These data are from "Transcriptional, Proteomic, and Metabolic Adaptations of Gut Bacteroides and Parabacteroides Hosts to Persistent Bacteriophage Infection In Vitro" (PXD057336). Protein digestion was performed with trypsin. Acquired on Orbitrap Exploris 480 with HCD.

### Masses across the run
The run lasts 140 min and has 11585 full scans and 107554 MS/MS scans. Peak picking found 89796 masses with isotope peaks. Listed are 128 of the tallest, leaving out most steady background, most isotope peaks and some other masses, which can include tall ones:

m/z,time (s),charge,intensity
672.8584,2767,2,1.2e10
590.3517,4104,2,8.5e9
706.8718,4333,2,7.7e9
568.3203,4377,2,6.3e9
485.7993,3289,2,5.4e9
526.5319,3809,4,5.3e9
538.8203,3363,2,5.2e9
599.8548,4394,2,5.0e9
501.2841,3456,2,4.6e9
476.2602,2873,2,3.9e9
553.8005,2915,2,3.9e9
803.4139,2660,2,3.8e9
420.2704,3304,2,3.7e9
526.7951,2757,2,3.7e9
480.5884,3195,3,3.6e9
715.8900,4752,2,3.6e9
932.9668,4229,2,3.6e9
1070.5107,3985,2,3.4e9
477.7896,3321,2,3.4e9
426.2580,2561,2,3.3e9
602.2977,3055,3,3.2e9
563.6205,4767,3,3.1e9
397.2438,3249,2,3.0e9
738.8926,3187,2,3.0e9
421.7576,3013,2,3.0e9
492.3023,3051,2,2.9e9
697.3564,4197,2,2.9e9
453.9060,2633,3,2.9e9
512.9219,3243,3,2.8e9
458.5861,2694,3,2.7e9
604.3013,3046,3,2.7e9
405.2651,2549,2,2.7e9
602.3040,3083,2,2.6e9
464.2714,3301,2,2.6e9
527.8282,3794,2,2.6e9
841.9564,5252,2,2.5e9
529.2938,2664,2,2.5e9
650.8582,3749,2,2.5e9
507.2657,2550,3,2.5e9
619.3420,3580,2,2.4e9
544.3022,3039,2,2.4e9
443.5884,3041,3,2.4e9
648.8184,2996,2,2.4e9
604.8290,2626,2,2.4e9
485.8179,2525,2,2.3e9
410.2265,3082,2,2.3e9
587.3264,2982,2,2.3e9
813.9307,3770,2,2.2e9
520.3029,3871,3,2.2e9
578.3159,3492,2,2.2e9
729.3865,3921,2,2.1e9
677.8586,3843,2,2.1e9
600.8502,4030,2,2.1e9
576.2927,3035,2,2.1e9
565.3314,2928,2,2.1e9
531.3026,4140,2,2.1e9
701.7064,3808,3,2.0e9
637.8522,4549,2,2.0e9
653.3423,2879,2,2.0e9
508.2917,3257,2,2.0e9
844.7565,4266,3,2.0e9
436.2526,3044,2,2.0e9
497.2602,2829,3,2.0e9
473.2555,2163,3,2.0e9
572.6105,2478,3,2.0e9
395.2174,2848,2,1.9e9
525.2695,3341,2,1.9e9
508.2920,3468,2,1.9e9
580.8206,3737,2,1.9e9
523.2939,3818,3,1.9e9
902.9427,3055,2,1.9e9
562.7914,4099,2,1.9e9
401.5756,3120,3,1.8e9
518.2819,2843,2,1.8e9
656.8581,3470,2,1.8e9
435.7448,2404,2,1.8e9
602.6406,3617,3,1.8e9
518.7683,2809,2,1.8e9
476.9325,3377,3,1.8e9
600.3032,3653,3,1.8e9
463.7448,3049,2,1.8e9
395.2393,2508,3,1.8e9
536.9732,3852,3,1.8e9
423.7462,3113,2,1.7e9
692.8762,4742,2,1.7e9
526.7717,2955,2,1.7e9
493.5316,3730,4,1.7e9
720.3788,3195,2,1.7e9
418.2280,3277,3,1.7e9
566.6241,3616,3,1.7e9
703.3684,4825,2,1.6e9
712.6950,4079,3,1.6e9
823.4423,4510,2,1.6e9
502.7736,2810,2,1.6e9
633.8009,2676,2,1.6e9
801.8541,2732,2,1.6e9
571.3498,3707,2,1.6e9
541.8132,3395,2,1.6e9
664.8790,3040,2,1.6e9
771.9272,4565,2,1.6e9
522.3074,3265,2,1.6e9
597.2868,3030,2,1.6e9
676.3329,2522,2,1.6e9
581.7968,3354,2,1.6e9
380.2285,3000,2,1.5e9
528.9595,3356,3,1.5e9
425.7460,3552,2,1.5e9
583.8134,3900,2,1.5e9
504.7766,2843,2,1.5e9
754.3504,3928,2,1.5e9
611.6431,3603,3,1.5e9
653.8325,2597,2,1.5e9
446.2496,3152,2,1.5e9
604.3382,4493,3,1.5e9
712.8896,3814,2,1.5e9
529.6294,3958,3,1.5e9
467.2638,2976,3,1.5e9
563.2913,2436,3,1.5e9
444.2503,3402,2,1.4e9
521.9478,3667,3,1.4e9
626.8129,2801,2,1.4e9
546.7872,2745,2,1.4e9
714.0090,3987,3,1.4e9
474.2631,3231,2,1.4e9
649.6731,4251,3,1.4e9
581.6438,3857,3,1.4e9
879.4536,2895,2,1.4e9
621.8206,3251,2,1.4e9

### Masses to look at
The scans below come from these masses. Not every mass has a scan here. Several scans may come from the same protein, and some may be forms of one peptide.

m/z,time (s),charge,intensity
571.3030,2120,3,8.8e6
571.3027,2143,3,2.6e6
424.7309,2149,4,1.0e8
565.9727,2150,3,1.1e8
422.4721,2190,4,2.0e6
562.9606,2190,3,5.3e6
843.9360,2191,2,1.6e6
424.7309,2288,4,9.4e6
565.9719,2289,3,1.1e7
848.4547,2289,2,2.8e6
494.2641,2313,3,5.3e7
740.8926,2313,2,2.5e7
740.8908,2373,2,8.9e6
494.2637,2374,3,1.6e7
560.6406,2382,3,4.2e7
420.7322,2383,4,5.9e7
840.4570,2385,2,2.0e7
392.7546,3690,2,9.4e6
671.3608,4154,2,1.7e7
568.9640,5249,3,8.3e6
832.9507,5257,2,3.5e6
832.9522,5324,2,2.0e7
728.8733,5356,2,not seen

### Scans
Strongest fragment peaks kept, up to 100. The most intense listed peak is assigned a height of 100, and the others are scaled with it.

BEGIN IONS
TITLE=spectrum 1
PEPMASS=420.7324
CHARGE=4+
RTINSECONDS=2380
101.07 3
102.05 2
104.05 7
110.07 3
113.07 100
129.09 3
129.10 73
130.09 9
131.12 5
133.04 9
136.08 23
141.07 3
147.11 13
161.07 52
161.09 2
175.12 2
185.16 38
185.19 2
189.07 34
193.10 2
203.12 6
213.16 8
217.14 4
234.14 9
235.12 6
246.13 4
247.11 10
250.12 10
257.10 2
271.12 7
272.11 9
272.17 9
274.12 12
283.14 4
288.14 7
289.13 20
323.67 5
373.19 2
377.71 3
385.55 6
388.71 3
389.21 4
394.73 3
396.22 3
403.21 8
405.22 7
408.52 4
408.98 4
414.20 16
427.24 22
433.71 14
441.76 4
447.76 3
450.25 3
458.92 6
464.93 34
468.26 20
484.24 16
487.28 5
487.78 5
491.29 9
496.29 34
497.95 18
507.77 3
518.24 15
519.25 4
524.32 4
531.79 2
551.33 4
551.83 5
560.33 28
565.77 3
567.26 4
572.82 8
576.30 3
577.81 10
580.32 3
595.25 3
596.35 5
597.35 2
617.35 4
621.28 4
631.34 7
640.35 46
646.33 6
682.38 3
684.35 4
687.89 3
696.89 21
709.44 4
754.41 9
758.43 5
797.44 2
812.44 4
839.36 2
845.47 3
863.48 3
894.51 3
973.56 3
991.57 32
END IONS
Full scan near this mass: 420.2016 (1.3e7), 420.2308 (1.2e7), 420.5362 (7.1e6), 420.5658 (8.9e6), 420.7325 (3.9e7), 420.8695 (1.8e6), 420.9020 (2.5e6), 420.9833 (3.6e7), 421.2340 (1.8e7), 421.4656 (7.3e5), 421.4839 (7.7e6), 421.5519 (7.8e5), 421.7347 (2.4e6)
Identified fragments:
ion	m/z
imm Q	101.07
imm M	104.05
imm H	110.07
y(1)-H2O	129.10
y(1)-NH3	130.09
imm C(cam)	133.04
y(1)	147.11
a(2)	161.07
int VL-CO	185.16
b(2)	189.07
int VL	213.16
y(2)	234.14
int PH	235.12
int LC[Carbamidomethyl]-CO	246.13
int LC[Carbamidomethyl]	274.12
int PGQ	283.14
b(3)	288.14
int C[Carbamidomethyl]K	289.13
int VLC[Carbamidomethyl]	373.19
int PGQI	396.22
y(11)+++	427.24
y(8)++	447.76
y(12)+++	464.93
y(4)	468.26
y(9)-H2O++	487.28
y(9)-NH3++	487.78
y(9)++	496.29
y(13)+++	497.95
int PGQIK	524.32
y(10)-H2O++	551.33
y(10)++	560.33
y(5)	596.35
y(11)-H2O++	631.34
y(11)++	640.35
y(12)-H2O++	687.89
y(12)++	696.89
y(6)	709.44
y(8)	894.51
y(9)-H2O	973.56
y(9)	991.57
Ranked matches:
1) GMVLC[Carbamidomethyl]KPGQIKPHSK (almost certain)
Protein: Elongation factor Tu (tuf, A0A3E4L1Y0, Bacteroides intestinalis)

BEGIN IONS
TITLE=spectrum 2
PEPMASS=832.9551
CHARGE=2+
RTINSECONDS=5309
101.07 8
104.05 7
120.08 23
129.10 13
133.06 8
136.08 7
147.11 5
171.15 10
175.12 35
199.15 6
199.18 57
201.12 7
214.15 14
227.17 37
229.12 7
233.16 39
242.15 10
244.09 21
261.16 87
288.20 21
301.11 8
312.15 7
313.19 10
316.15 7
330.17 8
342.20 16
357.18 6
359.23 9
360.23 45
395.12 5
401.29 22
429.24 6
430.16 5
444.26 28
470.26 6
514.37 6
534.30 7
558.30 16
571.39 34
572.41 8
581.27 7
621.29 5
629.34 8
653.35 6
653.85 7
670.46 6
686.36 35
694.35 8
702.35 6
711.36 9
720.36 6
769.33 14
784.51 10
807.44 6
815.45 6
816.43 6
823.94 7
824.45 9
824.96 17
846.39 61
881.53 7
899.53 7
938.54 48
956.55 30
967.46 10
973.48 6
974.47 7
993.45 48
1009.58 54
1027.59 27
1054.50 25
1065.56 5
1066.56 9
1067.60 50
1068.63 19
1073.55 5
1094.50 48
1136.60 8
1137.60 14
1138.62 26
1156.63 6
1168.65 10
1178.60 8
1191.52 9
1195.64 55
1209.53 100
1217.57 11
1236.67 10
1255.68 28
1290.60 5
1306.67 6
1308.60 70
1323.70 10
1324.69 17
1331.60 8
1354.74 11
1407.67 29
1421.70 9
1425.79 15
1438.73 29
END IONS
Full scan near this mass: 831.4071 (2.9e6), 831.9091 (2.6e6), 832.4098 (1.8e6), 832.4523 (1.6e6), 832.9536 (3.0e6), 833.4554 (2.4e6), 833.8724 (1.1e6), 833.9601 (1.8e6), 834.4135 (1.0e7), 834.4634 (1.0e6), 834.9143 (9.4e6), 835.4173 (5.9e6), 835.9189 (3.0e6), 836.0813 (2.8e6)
Identified fragments:
ion	m/z
imm Q	101.07
y(1)	175.12
a(2)	199.18
b(2)	227.17
y(2)	288.20
int DQG	301.11
b(3)	342.20
int LDQ	357.18
y(3)	401.29
int DQGE	430.16
b(4)	470.26
y(4)	514.37
y(5)	571.39
y(13)-H2O++	653.35
y(13)-NH3++	653.85
y(6)	670.46
y(14)-NH3++	711.36
y(7)	784.51
precursor-H2O++	823.94
precursor-H2O++ isotope	824.45
precursor-H2O++ 2nd isotope	824.96
y(8)	881.53
y(9)	938.54
y(10)	1009.58
b(11)	1094.50
y(11)	1138.62
y(12)	1195.64
y(13)-NH3	1306.67
y(13)	1323.70
y(14)-NH3	1421.70
y(14)	1438.73
Ranked matches:
1) LLDQGEAGD[Dehydrated]NVGLLLR (more likely than not)
2) LLDQGE[Dehydrated]AGDNVGLLLR (less likely)
Protein: Elongation factor Tu (tuf, A0A3E4L1Y0, Bacteroides intestinalis)

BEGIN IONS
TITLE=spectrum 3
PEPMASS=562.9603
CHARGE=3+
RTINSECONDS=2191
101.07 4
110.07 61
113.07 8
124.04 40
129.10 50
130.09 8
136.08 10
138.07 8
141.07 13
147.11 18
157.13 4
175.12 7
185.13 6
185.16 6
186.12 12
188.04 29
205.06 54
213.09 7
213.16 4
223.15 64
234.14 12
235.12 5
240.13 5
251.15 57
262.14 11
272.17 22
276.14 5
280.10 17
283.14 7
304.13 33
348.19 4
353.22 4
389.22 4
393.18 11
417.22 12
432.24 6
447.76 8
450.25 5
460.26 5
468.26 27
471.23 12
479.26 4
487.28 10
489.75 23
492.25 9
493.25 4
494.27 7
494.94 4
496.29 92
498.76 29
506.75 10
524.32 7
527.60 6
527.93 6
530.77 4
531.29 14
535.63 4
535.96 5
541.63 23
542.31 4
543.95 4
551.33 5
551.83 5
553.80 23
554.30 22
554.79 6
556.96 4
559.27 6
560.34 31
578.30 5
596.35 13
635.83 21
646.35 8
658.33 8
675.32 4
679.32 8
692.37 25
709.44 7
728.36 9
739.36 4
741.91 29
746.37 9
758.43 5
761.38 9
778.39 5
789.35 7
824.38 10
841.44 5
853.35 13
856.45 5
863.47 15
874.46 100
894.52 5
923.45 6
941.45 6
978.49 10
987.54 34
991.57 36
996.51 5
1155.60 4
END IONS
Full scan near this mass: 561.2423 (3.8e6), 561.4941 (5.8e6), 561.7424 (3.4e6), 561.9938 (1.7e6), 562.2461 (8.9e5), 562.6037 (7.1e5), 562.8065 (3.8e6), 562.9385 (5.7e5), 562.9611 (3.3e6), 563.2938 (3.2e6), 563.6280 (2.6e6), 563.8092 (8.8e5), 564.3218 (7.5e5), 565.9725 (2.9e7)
Against scan 1, this peptide measures about 6.96 Da heavier. The peaks in common include that scan's y(4), y(5), y(6), y(8), y(8)++, y(9), y(9)++ and y(10)++.
Identified fragments:
ion	m/z
imm Q	101.07
imm H	110.07
y(1)-H2O	129.10
y(1)-NH3	130.09
b(2)-CH4SO	141.07
y(1)	147.11
b(2)	205.06
y(2)	234.14
b(3)-CH4SO	240.13
a(3)	276.14
int PGQ	283.14
b(3)	304.13
b(4)-CH4SO	353.22
a(4)	389.22
int LC[Trioxidation]K	393.18
b(4)	417.22
y(8)++	447.76
y(4)-H2O	450.25
y(4)	468.26
y(9)-H2O++	487.28
int VLC[Trioxidation]K	492.25
y(13)+++	494.94
y(9)++	496.29
int PGQIK	524.32
precursor-CH4SO+++	541.63
y(14)+++	543.95
y(10)-H2O++	551.33
y(10)-H2O++ isotope	551.83
precursor-H2O+++	556.96
y(10)++	560.34
y(5)	596.35
y(11)++	635.83
y(12)++	692.37
y(6)	709.44
y(13)++	741.91
y(8)	894.52
y(9)	991.57
Ranked matches:
1) GM[Oxidation]VLC[Trioxidation]KPGQIKPHSK (highly likely)
Protein: Elongation factor Tu (tuf, A0A3E4L1Y0, Bacteroides intestinalis)

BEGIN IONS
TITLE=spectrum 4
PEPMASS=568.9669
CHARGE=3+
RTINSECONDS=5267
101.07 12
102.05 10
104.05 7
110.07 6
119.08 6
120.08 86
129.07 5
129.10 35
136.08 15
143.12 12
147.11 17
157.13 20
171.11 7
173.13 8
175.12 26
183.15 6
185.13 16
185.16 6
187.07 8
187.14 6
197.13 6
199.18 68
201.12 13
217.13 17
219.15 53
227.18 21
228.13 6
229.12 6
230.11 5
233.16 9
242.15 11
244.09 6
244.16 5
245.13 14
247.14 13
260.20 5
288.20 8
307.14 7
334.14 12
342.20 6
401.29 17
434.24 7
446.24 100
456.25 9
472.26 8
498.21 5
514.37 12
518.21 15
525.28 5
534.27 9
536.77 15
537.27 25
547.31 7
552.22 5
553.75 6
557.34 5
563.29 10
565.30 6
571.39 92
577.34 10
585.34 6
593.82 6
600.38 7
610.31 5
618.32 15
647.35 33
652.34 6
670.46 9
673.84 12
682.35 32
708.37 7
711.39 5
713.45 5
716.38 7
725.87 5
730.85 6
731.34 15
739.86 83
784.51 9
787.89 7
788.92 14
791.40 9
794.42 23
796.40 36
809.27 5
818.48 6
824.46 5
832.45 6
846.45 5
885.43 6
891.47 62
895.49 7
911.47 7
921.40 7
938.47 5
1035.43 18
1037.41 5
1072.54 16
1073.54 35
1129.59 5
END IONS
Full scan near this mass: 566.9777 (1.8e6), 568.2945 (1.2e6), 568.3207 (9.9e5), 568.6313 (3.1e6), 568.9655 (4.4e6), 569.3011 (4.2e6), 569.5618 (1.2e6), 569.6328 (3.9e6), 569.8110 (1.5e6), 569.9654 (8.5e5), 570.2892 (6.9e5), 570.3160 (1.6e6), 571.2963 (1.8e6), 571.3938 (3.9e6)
Identified fragments:
ion	m/z
imm Q	101.07
imm E	102.05
y(1)	175.12
a(2)	199.18
b(2)	227.18
y(2)	288.20
b(3)	342.20
y(3)	401.29
y(4)	514.37
y(10)++	525.28
precursor-NH3+++	563.29
y(5)	571.39
y(12)++	618.32
y(6)	670.46
y(13)-NH3++	673.84
y(13)++	682.35
y(14)-H2O++	730.85
y(14)-NH3++	731.34
y(14)++	739.86
y(7)	784.51
y(15)-NH3++	787.89
y(15)++	796.40
b(9)	921.40
b(10)	1035.43
Ranked matches:
1) LLDQGEAGDNVGLLLR with a sodium ion in place of a proton (+21.982 Da) (unlocalised) (highly likely)
Protein: Elongation factor Tu (tuf, A0A3E4L1Y0, Bacteroides intestinalis)

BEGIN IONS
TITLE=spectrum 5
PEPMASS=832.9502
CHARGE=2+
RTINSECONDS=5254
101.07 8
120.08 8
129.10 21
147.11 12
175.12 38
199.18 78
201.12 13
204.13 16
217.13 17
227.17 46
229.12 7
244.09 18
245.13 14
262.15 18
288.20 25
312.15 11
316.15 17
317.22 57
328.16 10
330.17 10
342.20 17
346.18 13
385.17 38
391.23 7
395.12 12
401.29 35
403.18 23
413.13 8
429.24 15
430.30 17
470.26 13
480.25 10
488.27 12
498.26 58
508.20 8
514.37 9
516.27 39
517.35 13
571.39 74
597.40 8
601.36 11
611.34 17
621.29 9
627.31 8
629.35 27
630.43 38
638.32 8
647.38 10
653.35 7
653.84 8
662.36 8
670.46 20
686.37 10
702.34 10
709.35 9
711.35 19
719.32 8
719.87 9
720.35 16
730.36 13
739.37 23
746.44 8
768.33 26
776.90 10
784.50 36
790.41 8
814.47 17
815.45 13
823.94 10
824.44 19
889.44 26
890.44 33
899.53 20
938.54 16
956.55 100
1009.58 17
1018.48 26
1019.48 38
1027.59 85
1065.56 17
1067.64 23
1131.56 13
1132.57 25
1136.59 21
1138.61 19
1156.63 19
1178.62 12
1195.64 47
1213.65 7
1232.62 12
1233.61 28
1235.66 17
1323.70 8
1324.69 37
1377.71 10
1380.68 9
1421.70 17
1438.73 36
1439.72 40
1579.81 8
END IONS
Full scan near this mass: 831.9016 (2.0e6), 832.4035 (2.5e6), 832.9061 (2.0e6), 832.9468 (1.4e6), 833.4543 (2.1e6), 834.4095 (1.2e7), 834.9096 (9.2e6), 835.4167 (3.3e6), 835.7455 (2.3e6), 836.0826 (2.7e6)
Identified fragments: -
Ranked matches: not identified

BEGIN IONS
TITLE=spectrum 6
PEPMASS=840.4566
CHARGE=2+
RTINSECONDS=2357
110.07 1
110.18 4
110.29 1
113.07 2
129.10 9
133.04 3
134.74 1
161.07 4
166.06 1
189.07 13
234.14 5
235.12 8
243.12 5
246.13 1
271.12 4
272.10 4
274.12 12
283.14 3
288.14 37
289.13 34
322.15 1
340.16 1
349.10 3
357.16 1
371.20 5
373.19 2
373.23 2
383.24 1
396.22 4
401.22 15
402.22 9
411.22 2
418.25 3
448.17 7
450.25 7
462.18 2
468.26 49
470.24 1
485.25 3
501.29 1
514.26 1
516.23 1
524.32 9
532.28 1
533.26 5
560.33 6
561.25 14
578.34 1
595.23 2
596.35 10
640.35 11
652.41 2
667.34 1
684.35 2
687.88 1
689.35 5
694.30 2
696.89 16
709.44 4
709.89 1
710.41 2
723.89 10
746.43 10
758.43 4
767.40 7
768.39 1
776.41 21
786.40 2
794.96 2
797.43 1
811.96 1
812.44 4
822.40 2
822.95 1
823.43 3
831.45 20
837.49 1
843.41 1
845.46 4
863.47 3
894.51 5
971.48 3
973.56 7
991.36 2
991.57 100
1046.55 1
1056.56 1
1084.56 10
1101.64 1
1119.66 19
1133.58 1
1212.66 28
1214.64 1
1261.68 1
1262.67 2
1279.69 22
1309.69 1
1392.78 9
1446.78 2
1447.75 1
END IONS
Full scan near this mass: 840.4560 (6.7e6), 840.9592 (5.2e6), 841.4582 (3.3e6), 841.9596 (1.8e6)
Same neutral mass as scan 1, at another charge and at about the same time. The peaks in common include that scan's y(4), y(5), y(6), y(8), y(9), y(10)++, y(11)++ and y(12)++.
Identified fragments:
ion	m/z
imm H	110.07
y(1)-H2O	129.10
imm C(cam)	133.04
a(2)	161.07
b(2)	189.07
y(2)	234.14
int PH	235.12
int LC[Carbamidomethyl]-CO	246.13
int LC[Carbamidomethyl]	274.12
int PGQ	283.14
b(3)	288.14
int C[Carbamidomethyl]K	289.13
int PHS	322.15
y(3)	371.20
int VLC[Carbamidomethyl]	373.19
a(4)	373.23
int PGQI	396.22
b(4)	401.22
int LC[Carbamidomethyl]K	402.22
y(4)-H2O	450.25
y(4)	468.26
int VLC[Carbamidomethyl]K	501.29
int PGQIK	524.32
a(5)	533.26
y(10)++	560.33
b(5)	561.25
y(5)-H2O	578.34
y(5)	596.35
y(11)++	640.35
y(12)-H2O++	687.88
b(6)	689.35
y(12)++	696.89
y(6)	709.44
b(13)++	723.89
y(13)++	746.43
b(14)++	767.40
b(7)-H2O	768.39
b(7)	786.40
precursor-H2O++	831.45
y(7)	837.49
y(8)	894.51
b(9)	971.48
y(9)-H2O	973.56
y(9)	991.57
a(10)	1056.56
b(10)	1084.56
y(10)	1119.66
b(11)	1212.66
y(11)-H2O	1261.68
y(11)-NH3	1262.67
y(11)	1279.69
y(12)	1392.78
b(13)	1446.78
Ranked matches:
1) GMVLC[Carbamidomethyl]KPGQIKPHSK (almost certain)
Protein: Elongation factor Tu (tuf, A0A3E4L1Y0, Bacteroides intestinalis)

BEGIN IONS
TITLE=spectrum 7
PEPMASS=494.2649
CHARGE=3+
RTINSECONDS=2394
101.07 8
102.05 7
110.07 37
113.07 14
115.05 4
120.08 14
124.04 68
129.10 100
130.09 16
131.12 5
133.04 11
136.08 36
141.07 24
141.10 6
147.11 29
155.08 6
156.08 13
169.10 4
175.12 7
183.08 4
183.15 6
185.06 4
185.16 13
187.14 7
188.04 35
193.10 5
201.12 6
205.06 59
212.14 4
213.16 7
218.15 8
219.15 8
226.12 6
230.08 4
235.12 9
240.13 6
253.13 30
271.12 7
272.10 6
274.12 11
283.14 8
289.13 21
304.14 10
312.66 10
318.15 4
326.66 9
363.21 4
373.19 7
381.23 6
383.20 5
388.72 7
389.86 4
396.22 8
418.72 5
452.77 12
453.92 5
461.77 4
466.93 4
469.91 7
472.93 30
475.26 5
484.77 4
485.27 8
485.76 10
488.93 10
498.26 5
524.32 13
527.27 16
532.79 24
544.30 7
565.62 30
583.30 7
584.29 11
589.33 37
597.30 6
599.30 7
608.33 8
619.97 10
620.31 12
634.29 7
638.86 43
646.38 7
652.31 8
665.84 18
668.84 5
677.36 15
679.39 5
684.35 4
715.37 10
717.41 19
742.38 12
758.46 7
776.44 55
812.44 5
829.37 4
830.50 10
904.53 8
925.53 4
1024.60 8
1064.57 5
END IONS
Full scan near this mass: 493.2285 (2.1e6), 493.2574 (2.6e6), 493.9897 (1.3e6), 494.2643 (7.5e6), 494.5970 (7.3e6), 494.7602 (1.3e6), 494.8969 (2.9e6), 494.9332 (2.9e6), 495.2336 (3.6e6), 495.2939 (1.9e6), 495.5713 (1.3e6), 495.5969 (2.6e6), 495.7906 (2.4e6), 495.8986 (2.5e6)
Compared with scan 3, the neutral mass is about 206.09 Da lighter. The peaks in common include that scan's b(2) and b(3). Shifted by that mass, divided by the ion's charge: that scan's y(11)++ to 532.79 (y(9)++ here), y(12)++ to 589.33 (y(10)++ here), y(13)++ to 638.86 (y(11)++ here), y(14)+++ to 475.26 (y(12)+++ here).
Identified fragments:
ion	m/z
imm Q	101.07
imm H	110.07
imm C(cam)	133.04
b(2)-CH4SO	141.07
y(1)	156.08
b(2)	205.06
y(2)-H2O	235.12
b(3)-CH4SO	240.13
y(2)	253.13
int PGQ	283.14
b(3)	304.14
int VLC[Carbamidomethyl]	373.19
y(3)	381.23
y(7)++	388.72
int PGQI	396.22
y(8)++	452.77
precursor-CH4SO+++	472.93
y(12)+++	475.26
int PGQIK	524.32
y(9)++	532.79
y(10)++	589.33
y(11)++	638.86
y(6)	679.39
y(7)	776.44
y(8)	904.53
y(9)	1064.57
Ranked matches:
1) GM[Oxidation]VLC[Carbamidomethyl]KPGQIKPH (almost certain)
Protein: Elongation factor Tu (tuf, A0A3E4L1Y0, Bacteroides intestinalis)

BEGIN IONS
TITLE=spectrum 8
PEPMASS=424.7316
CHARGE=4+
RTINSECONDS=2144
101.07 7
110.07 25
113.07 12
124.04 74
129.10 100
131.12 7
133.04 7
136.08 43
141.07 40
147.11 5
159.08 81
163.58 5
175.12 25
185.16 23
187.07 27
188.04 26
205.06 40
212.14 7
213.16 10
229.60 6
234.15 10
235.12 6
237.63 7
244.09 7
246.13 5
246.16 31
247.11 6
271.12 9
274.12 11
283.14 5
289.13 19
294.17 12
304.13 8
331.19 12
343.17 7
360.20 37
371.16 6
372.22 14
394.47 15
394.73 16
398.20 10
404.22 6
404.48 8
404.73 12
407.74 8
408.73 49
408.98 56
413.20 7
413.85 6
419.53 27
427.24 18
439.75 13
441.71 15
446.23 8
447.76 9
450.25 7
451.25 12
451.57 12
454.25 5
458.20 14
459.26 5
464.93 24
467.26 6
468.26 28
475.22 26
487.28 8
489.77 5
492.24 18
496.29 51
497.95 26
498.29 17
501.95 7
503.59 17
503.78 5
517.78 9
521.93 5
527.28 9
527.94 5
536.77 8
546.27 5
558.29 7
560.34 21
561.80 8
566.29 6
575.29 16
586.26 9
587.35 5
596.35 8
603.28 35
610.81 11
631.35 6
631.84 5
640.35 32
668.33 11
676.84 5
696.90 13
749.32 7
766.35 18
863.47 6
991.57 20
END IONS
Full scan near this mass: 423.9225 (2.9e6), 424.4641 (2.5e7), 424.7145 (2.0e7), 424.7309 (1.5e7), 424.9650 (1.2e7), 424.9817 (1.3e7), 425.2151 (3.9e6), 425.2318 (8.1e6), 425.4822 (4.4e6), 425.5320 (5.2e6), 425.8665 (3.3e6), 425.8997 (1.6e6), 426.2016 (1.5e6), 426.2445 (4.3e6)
Compared with scan 3, this peptide measures about 9.04 Da heavier. The peaks in common include that scan's y(1), y(2), y(4), y(5), y(8)++, y(9), y(9)++ and y(10)++. Moved by the same mass, divided by the ion's charge: that scan's y(11)++ to 640.35, y(12)++ to 696.90, y(13)+++ to 497.95.
Identified fragments:
ion	m/z
imm Q	101.07
imm H	110.07
y(1)-H2O	129.10
imm C(cam)	133.04
b(2)-CH4SO	141.07
y(1)	147.11
b(2)	205.06
y(2)	234.15
int PGQ	283.14
b(3)	304.13
y(9)+++	331.19
precursor-CH4SO++++	408.73
precursor-CH4SO++++ isotope	408.98
y(11)+++	427.24
y(8)++	447.76
y(4)-H2O	450.25
y(12)+++	464.93
y(4)	468.26
y(9)-H2O++	487.28
y(9)++	496.29
y(13)+++	497.95
y(10)++	560.34
y(5)	596.35
y(11)-H2O++	631.35
y(11)-NH3++	631.84
y(11)++	640.35
y(12)++	696.90
y(9)	991.57
Ranked matches:
1) GM[Oxidation]VLC[Carbamidomethyl]KPGQIKPHSK (almost certain)
Protein: Elongation factor Tu (tuf, A0A3E4L1Y0, Bacteroides intestinalis)

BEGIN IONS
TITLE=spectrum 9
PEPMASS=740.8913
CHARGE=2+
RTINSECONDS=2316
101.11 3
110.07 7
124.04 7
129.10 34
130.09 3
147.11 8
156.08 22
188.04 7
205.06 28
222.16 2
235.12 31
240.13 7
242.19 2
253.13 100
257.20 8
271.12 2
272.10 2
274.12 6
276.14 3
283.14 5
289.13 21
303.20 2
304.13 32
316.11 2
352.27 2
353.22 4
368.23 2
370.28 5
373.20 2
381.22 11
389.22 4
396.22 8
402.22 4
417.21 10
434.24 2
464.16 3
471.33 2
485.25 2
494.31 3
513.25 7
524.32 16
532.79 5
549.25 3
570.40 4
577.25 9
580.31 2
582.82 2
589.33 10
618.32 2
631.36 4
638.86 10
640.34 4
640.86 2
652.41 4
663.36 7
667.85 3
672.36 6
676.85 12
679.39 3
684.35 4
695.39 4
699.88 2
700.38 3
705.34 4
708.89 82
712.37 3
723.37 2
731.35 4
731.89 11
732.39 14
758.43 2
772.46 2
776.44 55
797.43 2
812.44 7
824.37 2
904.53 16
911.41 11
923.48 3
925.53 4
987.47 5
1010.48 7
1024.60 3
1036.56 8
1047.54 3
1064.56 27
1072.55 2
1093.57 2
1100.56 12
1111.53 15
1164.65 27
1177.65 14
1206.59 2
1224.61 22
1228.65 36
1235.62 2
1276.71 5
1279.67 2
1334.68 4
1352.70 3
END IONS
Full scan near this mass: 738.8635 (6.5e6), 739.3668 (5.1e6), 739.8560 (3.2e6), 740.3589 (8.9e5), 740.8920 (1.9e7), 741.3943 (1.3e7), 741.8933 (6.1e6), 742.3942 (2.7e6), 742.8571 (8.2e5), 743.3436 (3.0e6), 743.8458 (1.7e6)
Same neutral mass as scan 7, at another charge. The peaks in common include scan 7's y(3), y(6), y(7), y(8), y(9), y(9)++, y(10)++ and y(11)++.
Identified fragments:
ion	m/z
imm K	101.11
imm H	110.07
y(1)	156.08
b(2)	205.06
y(2)-H2O	235.12
b(3)-CH4SO	240.13
int IK	242.19
y(2)	253.13
int LC[Carbamidomethyl]	274.12
a(3)	276.14
int PGQ	283.14
int C[Carbamidomethyl]K	289.13
b(3)	304.13
b(4)-CH4SO	353.22
y(3)	381.22
a(4)	389.22
int PGQI	396.22
int LC[Carbamidomethyl]K	402.22
b(4)	417.21
y(4)	494.31
b(5)-CH4SO	513.25
int PGQIK	524.32
y(9)++	532.79
a(5)	549.25
b(5)	577.25
y(10)++	589.33
y(11)++	638.86
b(12)++	663.36
y(6)	679.39
b(6)	705.34
precursor-CH4SO++	708.89
y(7)	776.44
y(8)	904.53
b(9)-CH4SO	923.48
b(9)	987.47
b(10)-CH4SO	1036.56
y(9)-NH3	1047.54
y(9)	1064.56
a(10)	1072.55
b(10)	1100.56
b(11)-CH4SO	1164.65
y(10)	1177.65
b(11)	1228.65
y(11)	1276.71
Ranked matches:
1) GM[Oxidation]VLC[Carbamidomethyl]KPGQIKPH (almost certain)
Protein: Elongation factor Tu (tuf, A0A3E4L1Y0, Bacteroides intestinalis)

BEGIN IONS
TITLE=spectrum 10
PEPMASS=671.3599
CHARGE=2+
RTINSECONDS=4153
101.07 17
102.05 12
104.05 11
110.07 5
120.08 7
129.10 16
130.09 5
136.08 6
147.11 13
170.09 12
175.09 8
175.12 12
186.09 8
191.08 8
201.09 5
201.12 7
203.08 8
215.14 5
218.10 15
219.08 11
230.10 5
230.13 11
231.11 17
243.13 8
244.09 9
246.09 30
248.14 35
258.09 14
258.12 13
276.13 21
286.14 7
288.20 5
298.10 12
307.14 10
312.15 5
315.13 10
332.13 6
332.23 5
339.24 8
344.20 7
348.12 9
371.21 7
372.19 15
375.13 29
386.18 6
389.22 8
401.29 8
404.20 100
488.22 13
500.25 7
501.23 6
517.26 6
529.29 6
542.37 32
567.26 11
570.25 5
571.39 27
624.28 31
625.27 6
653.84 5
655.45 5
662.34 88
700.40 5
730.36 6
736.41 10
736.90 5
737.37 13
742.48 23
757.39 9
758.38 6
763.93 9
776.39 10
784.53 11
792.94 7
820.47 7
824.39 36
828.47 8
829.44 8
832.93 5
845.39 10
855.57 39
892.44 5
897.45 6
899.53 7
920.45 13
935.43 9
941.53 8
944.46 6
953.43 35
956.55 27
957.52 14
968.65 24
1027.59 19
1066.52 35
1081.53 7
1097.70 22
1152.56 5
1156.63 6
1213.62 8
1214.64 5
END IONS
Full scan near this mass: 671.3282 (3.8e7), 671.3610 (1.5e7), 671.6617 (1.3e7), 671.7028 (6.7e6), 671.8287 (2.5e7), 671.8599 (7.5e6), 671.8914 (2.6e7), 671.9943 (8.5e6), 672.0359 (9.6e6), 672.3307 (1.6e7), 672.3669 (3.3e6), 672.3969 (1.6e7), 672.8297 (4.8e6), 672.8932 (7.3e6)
Against scan 4, the neutral mass is about 363.17 Da lighter. The peaks in common include that scan's y(1), y(2), y(3) and y(5).
Identified fragments:
ion	m/z
a(1)	101.07
imm E	102.05
y(1)	175.12
b(2)	186.09
y(2)	288.20
b(3)-NH3	298.10
b(3)	315.13
y(3)	401.29
y(5)	571.39
y(8)	899.53
y(9)	956.55
y(10)	1027.59
y(11)	1156.63
Ranked matches:
1) QGEAGDNVGLLLR (highly likely)
Protein: Elongation factor Tu (tuf, A0A3E4L1Y0, Bacteroides intestinalis)

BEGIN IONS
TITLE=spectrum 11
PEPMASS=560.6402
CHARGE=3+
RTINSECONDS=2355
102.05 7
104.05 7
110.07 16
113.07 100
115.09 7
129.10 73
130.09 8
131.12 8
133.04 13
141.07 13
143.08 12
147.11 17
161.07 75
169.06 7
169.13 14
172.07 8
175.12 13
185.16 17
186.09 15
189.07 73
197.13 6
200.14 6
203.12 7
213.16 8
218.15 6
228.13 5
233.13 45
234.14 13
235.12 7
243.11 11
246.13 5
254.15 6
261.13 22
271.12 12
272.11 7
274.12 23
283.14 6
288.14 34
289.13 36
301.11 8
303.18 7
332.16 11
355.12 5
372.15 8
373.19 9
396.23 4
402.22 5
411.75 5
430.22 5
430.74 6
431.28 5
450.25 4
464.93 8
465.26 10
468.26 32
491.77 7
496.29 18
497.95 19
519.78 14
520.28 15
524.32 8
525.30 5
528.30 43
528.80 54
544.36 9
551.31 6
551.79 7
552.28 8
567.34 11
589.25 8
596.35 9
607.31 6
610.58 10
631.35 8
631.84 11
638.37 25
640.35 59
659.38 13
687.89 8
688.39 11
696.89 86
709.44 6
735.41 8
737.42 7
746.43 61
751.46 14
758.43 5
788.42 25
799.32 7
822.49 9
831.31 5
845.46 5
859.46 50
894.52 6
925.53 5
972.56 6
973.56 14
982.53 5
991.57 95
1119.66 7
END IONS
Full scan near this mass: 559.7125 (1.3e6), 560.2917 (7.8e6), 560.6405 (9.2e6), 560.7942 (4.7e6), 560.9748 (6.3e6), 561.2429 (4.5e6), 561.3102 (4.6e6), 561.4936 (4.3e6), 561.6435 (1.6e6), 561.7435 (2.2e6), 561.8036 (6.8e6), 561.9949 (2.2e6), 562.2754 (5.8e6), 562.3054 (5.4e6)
Same neutral mass as scan 6, at another charge and at about the same time. Shared peaks include that scan's y(5), y(6), y(8), y(9), y(10), y(11)++, y(12)++ and y(13)++.
Identified fragments:
ion	m/z
imm M	104.05
imm H	110.07
y(1)-H2O	129.10
y(1)-NH3	130.09
imm C(cam)	133.04
y(1)	147.11
a(2)	161.07
b(2)	189.07
y(2)	234.14
int PGQ	283.14
b(3)	288.14
int VLC[Carbamidomethyl]	373.19
int LC[Carbamidomethyl]K	402.22
y(4)-H2O	450.25
y(12)+++	464.93
y(12)+++ isotope	465.26
y(4)	468.26
y(9)++	496.29
y(13)+++	497.95
int PGQIK	524.32
y(5)	596.35
y(11)-H2O++	631.35
y(11)-NH3++	631.84
y(11)++	640.35
y(12)-H2O++	687.89
y(12)-H2O++ isotope	688.39
y(12)++	696.89
y(6)	709.44
y(13)-H2O++	737.42
y(13)++	746.43
y(8)	894.52
y(9)-H2O	973.56
y(9)	991.57
y(10)	1119.66
Ranked matches:
1) GMVLC[Carbamidomethyl]KPGQIKPHSK (almost certain)
Protein: Elongation factor Tu (tuf, A0A3E4L1Y0, Bacteroides intestinalis)
Likely co-fragmented peptide: M[Oxidation]LAEDLKQR/2 at m/z 560.29, with y(1) 175.12, b(2) 261.13, y(2) 303.18, b(3) 332.16, y(5) 659.38, y(6) 788.42, y(7) 859.46

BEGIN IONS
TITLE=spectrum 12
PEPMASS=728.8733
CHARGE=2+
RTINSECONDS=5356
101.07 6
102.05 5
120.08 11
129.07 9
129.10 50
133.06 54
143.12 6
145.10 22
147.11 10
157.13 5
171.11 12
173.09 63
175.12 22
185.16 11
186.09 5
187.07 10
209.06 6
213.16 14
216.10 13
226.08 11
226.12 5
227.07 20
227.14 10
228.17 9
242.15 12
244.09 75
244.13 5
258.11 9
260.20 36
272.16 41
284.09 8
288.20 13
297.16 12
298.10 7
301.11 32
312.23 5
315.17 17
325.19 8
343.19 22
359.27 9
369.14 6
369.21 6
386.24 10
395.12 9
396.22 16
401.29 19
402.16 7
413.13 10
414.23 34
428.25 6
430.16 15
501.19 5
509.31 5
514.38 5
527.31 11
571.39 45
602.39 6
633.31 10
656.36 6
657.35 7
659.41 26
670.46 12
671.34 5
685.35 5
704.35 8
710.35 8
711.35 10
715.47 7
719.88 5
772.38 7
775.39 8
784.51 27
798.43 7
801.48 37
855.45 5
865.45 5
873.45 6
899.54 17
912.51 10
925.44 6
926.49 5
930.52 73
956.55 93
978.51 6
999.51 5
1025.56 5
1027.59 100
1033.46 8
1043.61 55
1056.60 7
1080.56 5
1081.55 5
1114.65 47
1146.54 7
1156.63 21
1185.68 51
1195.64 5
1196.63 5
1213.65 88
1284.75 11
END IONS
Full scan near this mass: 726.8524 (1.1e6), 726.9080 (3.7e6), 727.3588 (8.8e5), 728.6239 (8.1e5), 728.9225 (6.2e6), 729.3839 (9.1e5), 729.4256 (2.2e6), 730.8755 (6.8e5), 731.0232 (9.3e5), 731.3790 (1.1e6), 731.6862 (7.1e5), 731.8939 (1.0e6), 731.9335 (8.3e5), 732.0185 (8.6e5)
Compared with scan 10, this peptide measures about 115.03 Da heavier. The peaks in common include scan 10's y(1), y(2), y(3), y(5), y(9), y(10) and y(11). Shifted by that mass: scan 10's b(2) to 301.11 (b(3) here), b(3) to 430.16 (b(4) here).
Identified fragments:
ion	m/z
imm Q	101.07
imm E	102.05
y(1)	175.12
a(2)	216.10
b(2)-H2O	226.08
b(2)-NH3	227.07
b(2)	244.09
int GEA	258.11
b(3)-NH3	284.09
y(2)	288.20
b(3)	301.11
y(3)	401.29
a(4)	402.16
b(4)-NH3	413.13
b(4)	430.16
b(5)	501.19
y(4)	514.38
y(5)	571.39
y(6)	670.46
y(7)	784.51
y(9)	956.55
y(10)	1027.59
y(11)	1156.63
y(12)-H2O	1195.64
y(12)-NH3	1196.63
y(12)	1213.65
Ranked matches:
1) DQGEAGDNVGLLLR (almost certain)
Protein: Elongation factor Tu (tuf, A0A3E4L1Y0, Bacteroides intestinalis)

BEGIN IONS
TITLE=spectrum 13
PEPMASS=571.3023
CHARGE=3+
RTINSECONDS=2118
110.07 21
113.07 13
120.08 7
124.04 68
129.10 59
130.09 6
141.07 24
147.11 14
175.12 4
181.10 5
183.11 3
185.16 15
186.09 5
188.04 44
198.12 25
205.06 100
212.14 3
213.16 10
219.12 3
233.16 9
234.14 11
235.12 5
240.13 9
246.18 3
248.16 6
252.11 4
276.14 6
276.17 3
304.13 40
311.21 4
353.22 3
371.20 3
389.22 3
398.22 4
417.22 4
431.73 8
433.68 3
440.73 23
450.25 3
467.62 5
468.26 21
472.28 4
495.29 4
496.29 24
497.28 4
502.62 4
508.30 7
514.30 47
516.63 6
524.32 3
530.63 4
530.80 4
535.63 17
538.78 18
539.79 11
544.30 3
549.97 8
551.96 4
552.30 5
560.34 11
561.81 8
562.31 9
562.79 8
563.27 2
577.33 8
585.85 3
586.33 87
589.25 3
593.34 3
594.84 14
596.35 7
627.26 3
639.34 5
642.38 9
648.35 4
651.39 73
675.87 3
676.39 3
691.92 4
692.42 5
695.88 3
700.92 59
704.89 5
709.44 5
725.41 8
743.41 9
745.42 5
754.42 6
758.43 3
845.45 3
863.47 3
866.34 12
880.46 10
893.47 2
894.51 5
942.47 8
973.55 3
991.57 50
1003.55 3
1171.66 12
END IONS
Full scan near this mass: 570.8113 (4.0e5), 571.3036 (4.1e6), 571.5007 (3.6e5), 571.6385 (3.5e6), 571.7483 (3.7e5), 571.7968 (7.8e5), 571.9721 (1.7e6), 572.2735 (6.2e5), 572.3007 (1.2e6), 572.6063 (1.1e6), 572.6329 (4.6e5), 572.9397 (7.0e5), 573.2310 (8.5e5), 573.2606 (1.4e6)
Identified fragments: -
Ranked matches: no confident match

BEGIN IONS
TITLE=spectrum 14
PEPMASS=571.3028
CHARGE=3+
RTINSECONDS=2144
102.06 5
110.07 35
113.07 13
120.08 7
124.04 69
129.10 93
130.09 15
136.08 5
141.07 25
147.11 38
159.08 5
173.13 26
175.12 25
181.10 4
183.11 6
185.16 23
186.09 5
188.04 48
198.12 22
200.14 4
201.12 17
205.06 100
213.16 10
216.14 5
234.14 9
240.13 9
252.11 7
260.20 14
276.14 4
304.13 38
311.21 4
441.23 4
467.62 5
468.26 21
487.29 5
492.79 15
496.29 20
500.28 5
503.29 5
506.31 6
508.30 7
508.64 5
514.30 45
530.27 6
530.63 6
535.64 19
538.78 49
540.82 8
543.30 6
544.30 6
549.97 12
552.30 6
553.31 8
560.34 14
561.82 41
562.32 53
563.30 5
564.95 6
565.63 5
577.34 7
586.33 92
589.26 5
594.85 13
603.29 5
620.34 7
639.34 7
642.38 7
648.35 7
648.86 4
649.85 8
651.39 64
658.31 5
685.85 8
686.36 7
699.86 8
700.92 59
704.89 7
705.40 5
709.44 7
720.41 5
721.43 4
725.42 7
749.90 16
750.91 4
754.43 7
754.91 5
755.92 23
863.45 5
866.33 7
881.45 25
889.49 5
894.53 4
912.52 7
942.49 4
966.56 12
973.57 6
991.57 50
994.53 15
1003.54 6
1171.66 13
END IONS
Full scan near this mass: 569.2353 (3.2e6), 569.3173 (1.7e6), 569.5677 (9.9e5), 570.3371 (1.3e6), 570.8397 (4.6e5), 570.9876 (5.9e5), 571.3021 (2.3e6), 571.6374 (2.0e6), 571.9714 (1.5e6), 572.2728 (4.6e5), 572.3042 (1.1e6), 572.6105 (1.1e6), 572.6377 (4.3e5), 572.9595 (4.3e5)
Identified fragments: -
Ranked matches: unidentified

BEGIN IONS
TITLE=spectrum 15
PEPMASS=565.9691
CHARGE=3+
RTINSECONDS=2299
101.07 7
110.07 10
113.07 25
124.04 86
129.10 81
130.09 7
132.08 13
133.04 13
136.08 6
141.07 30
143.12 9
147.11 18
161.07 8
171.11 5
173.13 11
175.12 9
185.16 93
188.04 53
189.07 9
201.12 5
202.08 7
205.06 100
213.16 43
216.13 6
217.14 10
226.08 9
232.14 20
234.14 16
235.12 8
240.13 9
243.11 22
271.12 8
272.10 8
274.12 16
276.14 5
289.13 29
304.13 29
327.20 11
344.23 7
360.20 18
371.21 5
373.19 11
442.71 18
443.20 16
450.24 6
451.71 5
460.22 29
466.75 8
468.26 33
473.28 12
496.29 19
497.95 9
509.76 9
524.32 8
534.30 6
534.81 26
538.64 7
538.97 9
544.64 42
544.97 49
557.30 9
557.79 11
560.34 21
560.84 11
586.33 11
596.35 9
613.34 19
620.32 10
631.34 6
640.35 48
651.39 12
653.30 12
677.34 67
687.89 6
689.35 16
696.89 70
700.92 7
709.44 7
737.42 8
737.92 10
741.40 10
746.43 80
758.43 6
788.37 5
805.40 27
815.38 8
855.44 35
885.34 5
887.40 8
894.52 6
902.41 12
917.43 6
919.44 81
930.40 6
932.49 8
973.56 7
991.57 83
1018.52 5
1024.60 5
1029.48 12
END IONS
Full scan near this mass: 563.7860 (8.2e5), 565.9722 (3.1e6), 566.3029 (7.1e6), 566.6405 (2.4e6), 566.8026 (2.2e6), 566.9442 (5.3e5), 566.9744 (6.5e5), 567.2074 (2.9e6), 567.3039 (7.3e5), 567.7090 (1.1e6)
Same neutral mass as scan 8, in a different charge state, but 3 min later. Shared peaks include that scan's y(2), y(4), y(5), y(9), y(9)++, y(11)++, y(12)++ and y(13)+++.
Identified fragments:
ion	m/z
imm Q	101.07
imm H	110.07
y(1)-H2O	129.10
y(1)-NH3	130.09
imm C(cam)	133.04
b(2)-CH4SO	141.07
y(1)	147.11
b(2)	205.06
y(2)-H2O	216.13
y(2)	234.14
b(3)-CH4SO	240.13
a(3)	276.14
b(3)	304.13
y(3)	371.21
int VLC[Carbamidomethyl]	373.19
y(4)-H2O	450.24
y(4)	468.26
y(9)++	496.29
y(13)+++	497.95
int PGQIK	524.32
precursor-CH4SO+++	544.64
precursor-CH4SO+++ isotope	544.97
y(5)	596.35
y(11)-H2O++	631.34
y(11)++	640.35
y(12)-H2O++	687.89
y(12)++	696.89
y(6)	709.44
y(13)-H2O++	737.42
y(13)-H2O++ isotope	737.92
y(13)++	746.43
y(8)	894.52
y(9)-H2O	973.56
y(9)	991.57
Ranked matches:
1) GM[Oxidation]VLC[Carbamidomethyl]KPGQIKPHSK (almost certain)
Protein: Elongation factor Tu (tuf, A0A3E4L1Y0, Bacteroides intestinalis)
Likely co-fragmented peptide: LVNQGM[Oxidation]IQGR/2 at m/z 566.30, with y(1) 175.12, b(2) 213.16, y(2) 232.14, b(3) 327.20, y(3) 360.20, y(4) 473.28, y(5) 620.32, y(6) 677.34, y(7) 805.40, y(8) 919.44

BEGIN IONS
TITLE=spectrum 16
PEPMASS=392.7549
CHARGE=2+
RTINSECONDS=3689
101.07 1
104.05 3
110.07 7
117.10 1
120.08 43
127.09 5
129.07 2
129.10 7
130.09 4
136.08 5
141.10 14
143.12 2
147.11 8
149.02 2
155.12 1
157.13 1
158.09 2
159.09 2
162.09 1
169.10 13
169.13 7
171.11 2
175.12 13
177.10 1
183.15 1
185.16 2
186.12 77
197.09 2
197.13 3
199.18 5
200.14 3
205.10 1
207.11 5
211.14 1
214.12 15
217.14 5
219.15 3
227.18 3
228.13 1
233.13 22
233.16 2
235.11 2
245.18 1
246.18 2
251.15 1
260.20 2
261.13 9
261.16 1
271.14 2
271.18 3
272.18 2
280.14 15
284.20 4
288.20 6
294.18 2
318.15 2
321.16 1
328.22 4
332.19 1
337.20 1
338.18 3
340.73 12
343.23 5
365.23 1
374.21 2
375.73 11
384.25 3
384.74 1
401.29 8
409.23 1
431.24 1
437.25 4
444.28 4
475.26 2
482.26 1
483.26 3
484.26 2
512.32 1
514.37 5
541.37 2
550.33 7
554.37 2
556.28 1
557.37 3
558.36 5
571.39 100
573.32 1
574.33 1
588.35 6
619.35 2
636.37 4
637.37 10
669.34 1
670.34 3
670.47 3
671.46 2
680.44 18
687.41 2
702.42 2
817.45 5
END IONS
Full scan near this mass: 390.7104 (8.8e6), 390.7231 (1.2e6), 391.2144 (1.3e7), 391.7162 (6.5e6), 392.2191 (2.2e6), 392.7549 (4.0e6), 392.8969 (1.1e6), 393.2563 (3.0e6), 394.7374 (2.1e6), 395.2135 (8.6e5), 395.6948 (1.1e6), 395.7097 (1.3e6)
Compared with scan 10, this peptide measures about 557.21 Da lighter. Recurring here: scan 10's y(1), y(2), y(3) and y(5).
Identified fragments:
ion	m/z
y(1)-NH3	158.09
y(1)	175.12
a(2)	186.12
b(2)-NH3	197.09
b(2)	214.12
b(3)	271.14
y(2)-NH3	271.18
int GLL	284.20
y(2)	288.20
y(3)	401.29
y(4)	514.37
y(5)-NH3	554.37
y(5)	571.39
Ranked matches:
1) NVGLLLR (almost certain)
Protein: Elongation factor Tu (tuf, A0A3E4L1Y0, Bacteroides intestinalis)

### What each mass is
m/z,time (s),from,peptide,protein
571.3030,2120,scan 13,unlabelled,-
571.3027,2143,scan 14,unlabelled,-
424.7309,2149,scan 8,GM[Oxidation]VLC[Carbamidomethyl]KPGQIKPHSK,tuf
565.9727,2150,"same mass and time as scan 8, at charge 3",GM[Oxidation]VLC[Carbamidomethyl]KPGQIKPHSK,tuf
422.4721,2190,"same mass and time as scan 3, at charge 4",GM[Oxidation]VLC[Trioxidation]KPGQIKPHSK,tuf
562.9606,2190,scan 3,GM[Oxidation]VLC[Trioxidation]KPGQIKPHSK,tuf
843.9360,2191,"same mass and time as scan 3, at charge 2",GM[Oxidation]VLC[Trioxidation]KPGQIKPHSK,tuf
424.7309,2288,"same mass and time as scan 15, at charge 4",GM[Oxidation]VLC[Carbamidomethyl]KPGQIKPHSK,tuf
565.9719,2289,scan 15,GM[Oxidation]VLC[Carbamidomethyl]KPGQIKPHSK,tuf
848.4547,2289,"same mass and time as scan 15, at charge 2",GM[Oxidation]VLC[Carbamidomethyl]KPGQIKPHSK,tuf
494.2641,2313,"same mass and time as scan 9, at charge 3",GM[Oxidation]VLC[Carbamidomethyl]KPGQIKPH,tuf
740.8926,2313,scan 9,GM[Oxidation]VLC[Carbamidomethyl]KPGQIKPH,tuf
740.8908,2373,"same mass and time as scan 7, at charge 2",GM[Oxidation]VLC[Carbamidomethyl]KPGQIKPH,tuf
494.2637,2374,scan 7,GM[Oxidation]VLC[Carbamidomethyl]KPGQIKPH,tuf
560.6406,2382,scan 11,GMVLC[Carbamidomethyl]KPGQIKPHSK,tuf
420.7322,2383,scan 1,GMVLC[Carbamidomethyl]KPGQIKPHSK,tuf
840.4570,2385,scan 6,GMVLC[Carbamidomethyl]KPGQIKPHSK,tuf
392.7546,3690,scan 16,NVGLLLR,tuf
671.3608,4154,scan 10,QGEAGDNVGLLLR,tuf
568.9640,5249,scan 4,LLDQGEAGDNVGLLLR with a sodium ion in place of a proton (+21.982 Da); the site is not settled,tuf
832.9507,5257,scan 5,unlabelled,-
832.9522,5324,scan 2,LLDQGEAGD[Dehydrated]NVGLLLR (site uncertain),tuf
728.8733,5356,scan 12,DQGEAGDNVGLLLR,tuf

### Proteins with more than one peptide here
- Scans 1, 2, 3, 4, 6, 7, 8, 9, 10, 11, 12, 15 and 16: 6 peptides of Elongation factor Tu (tuf, A0A3E4L1Y0, Bacteroides intestinalis). These scans cover residues 265-280 and 290-304 of its 394 residues.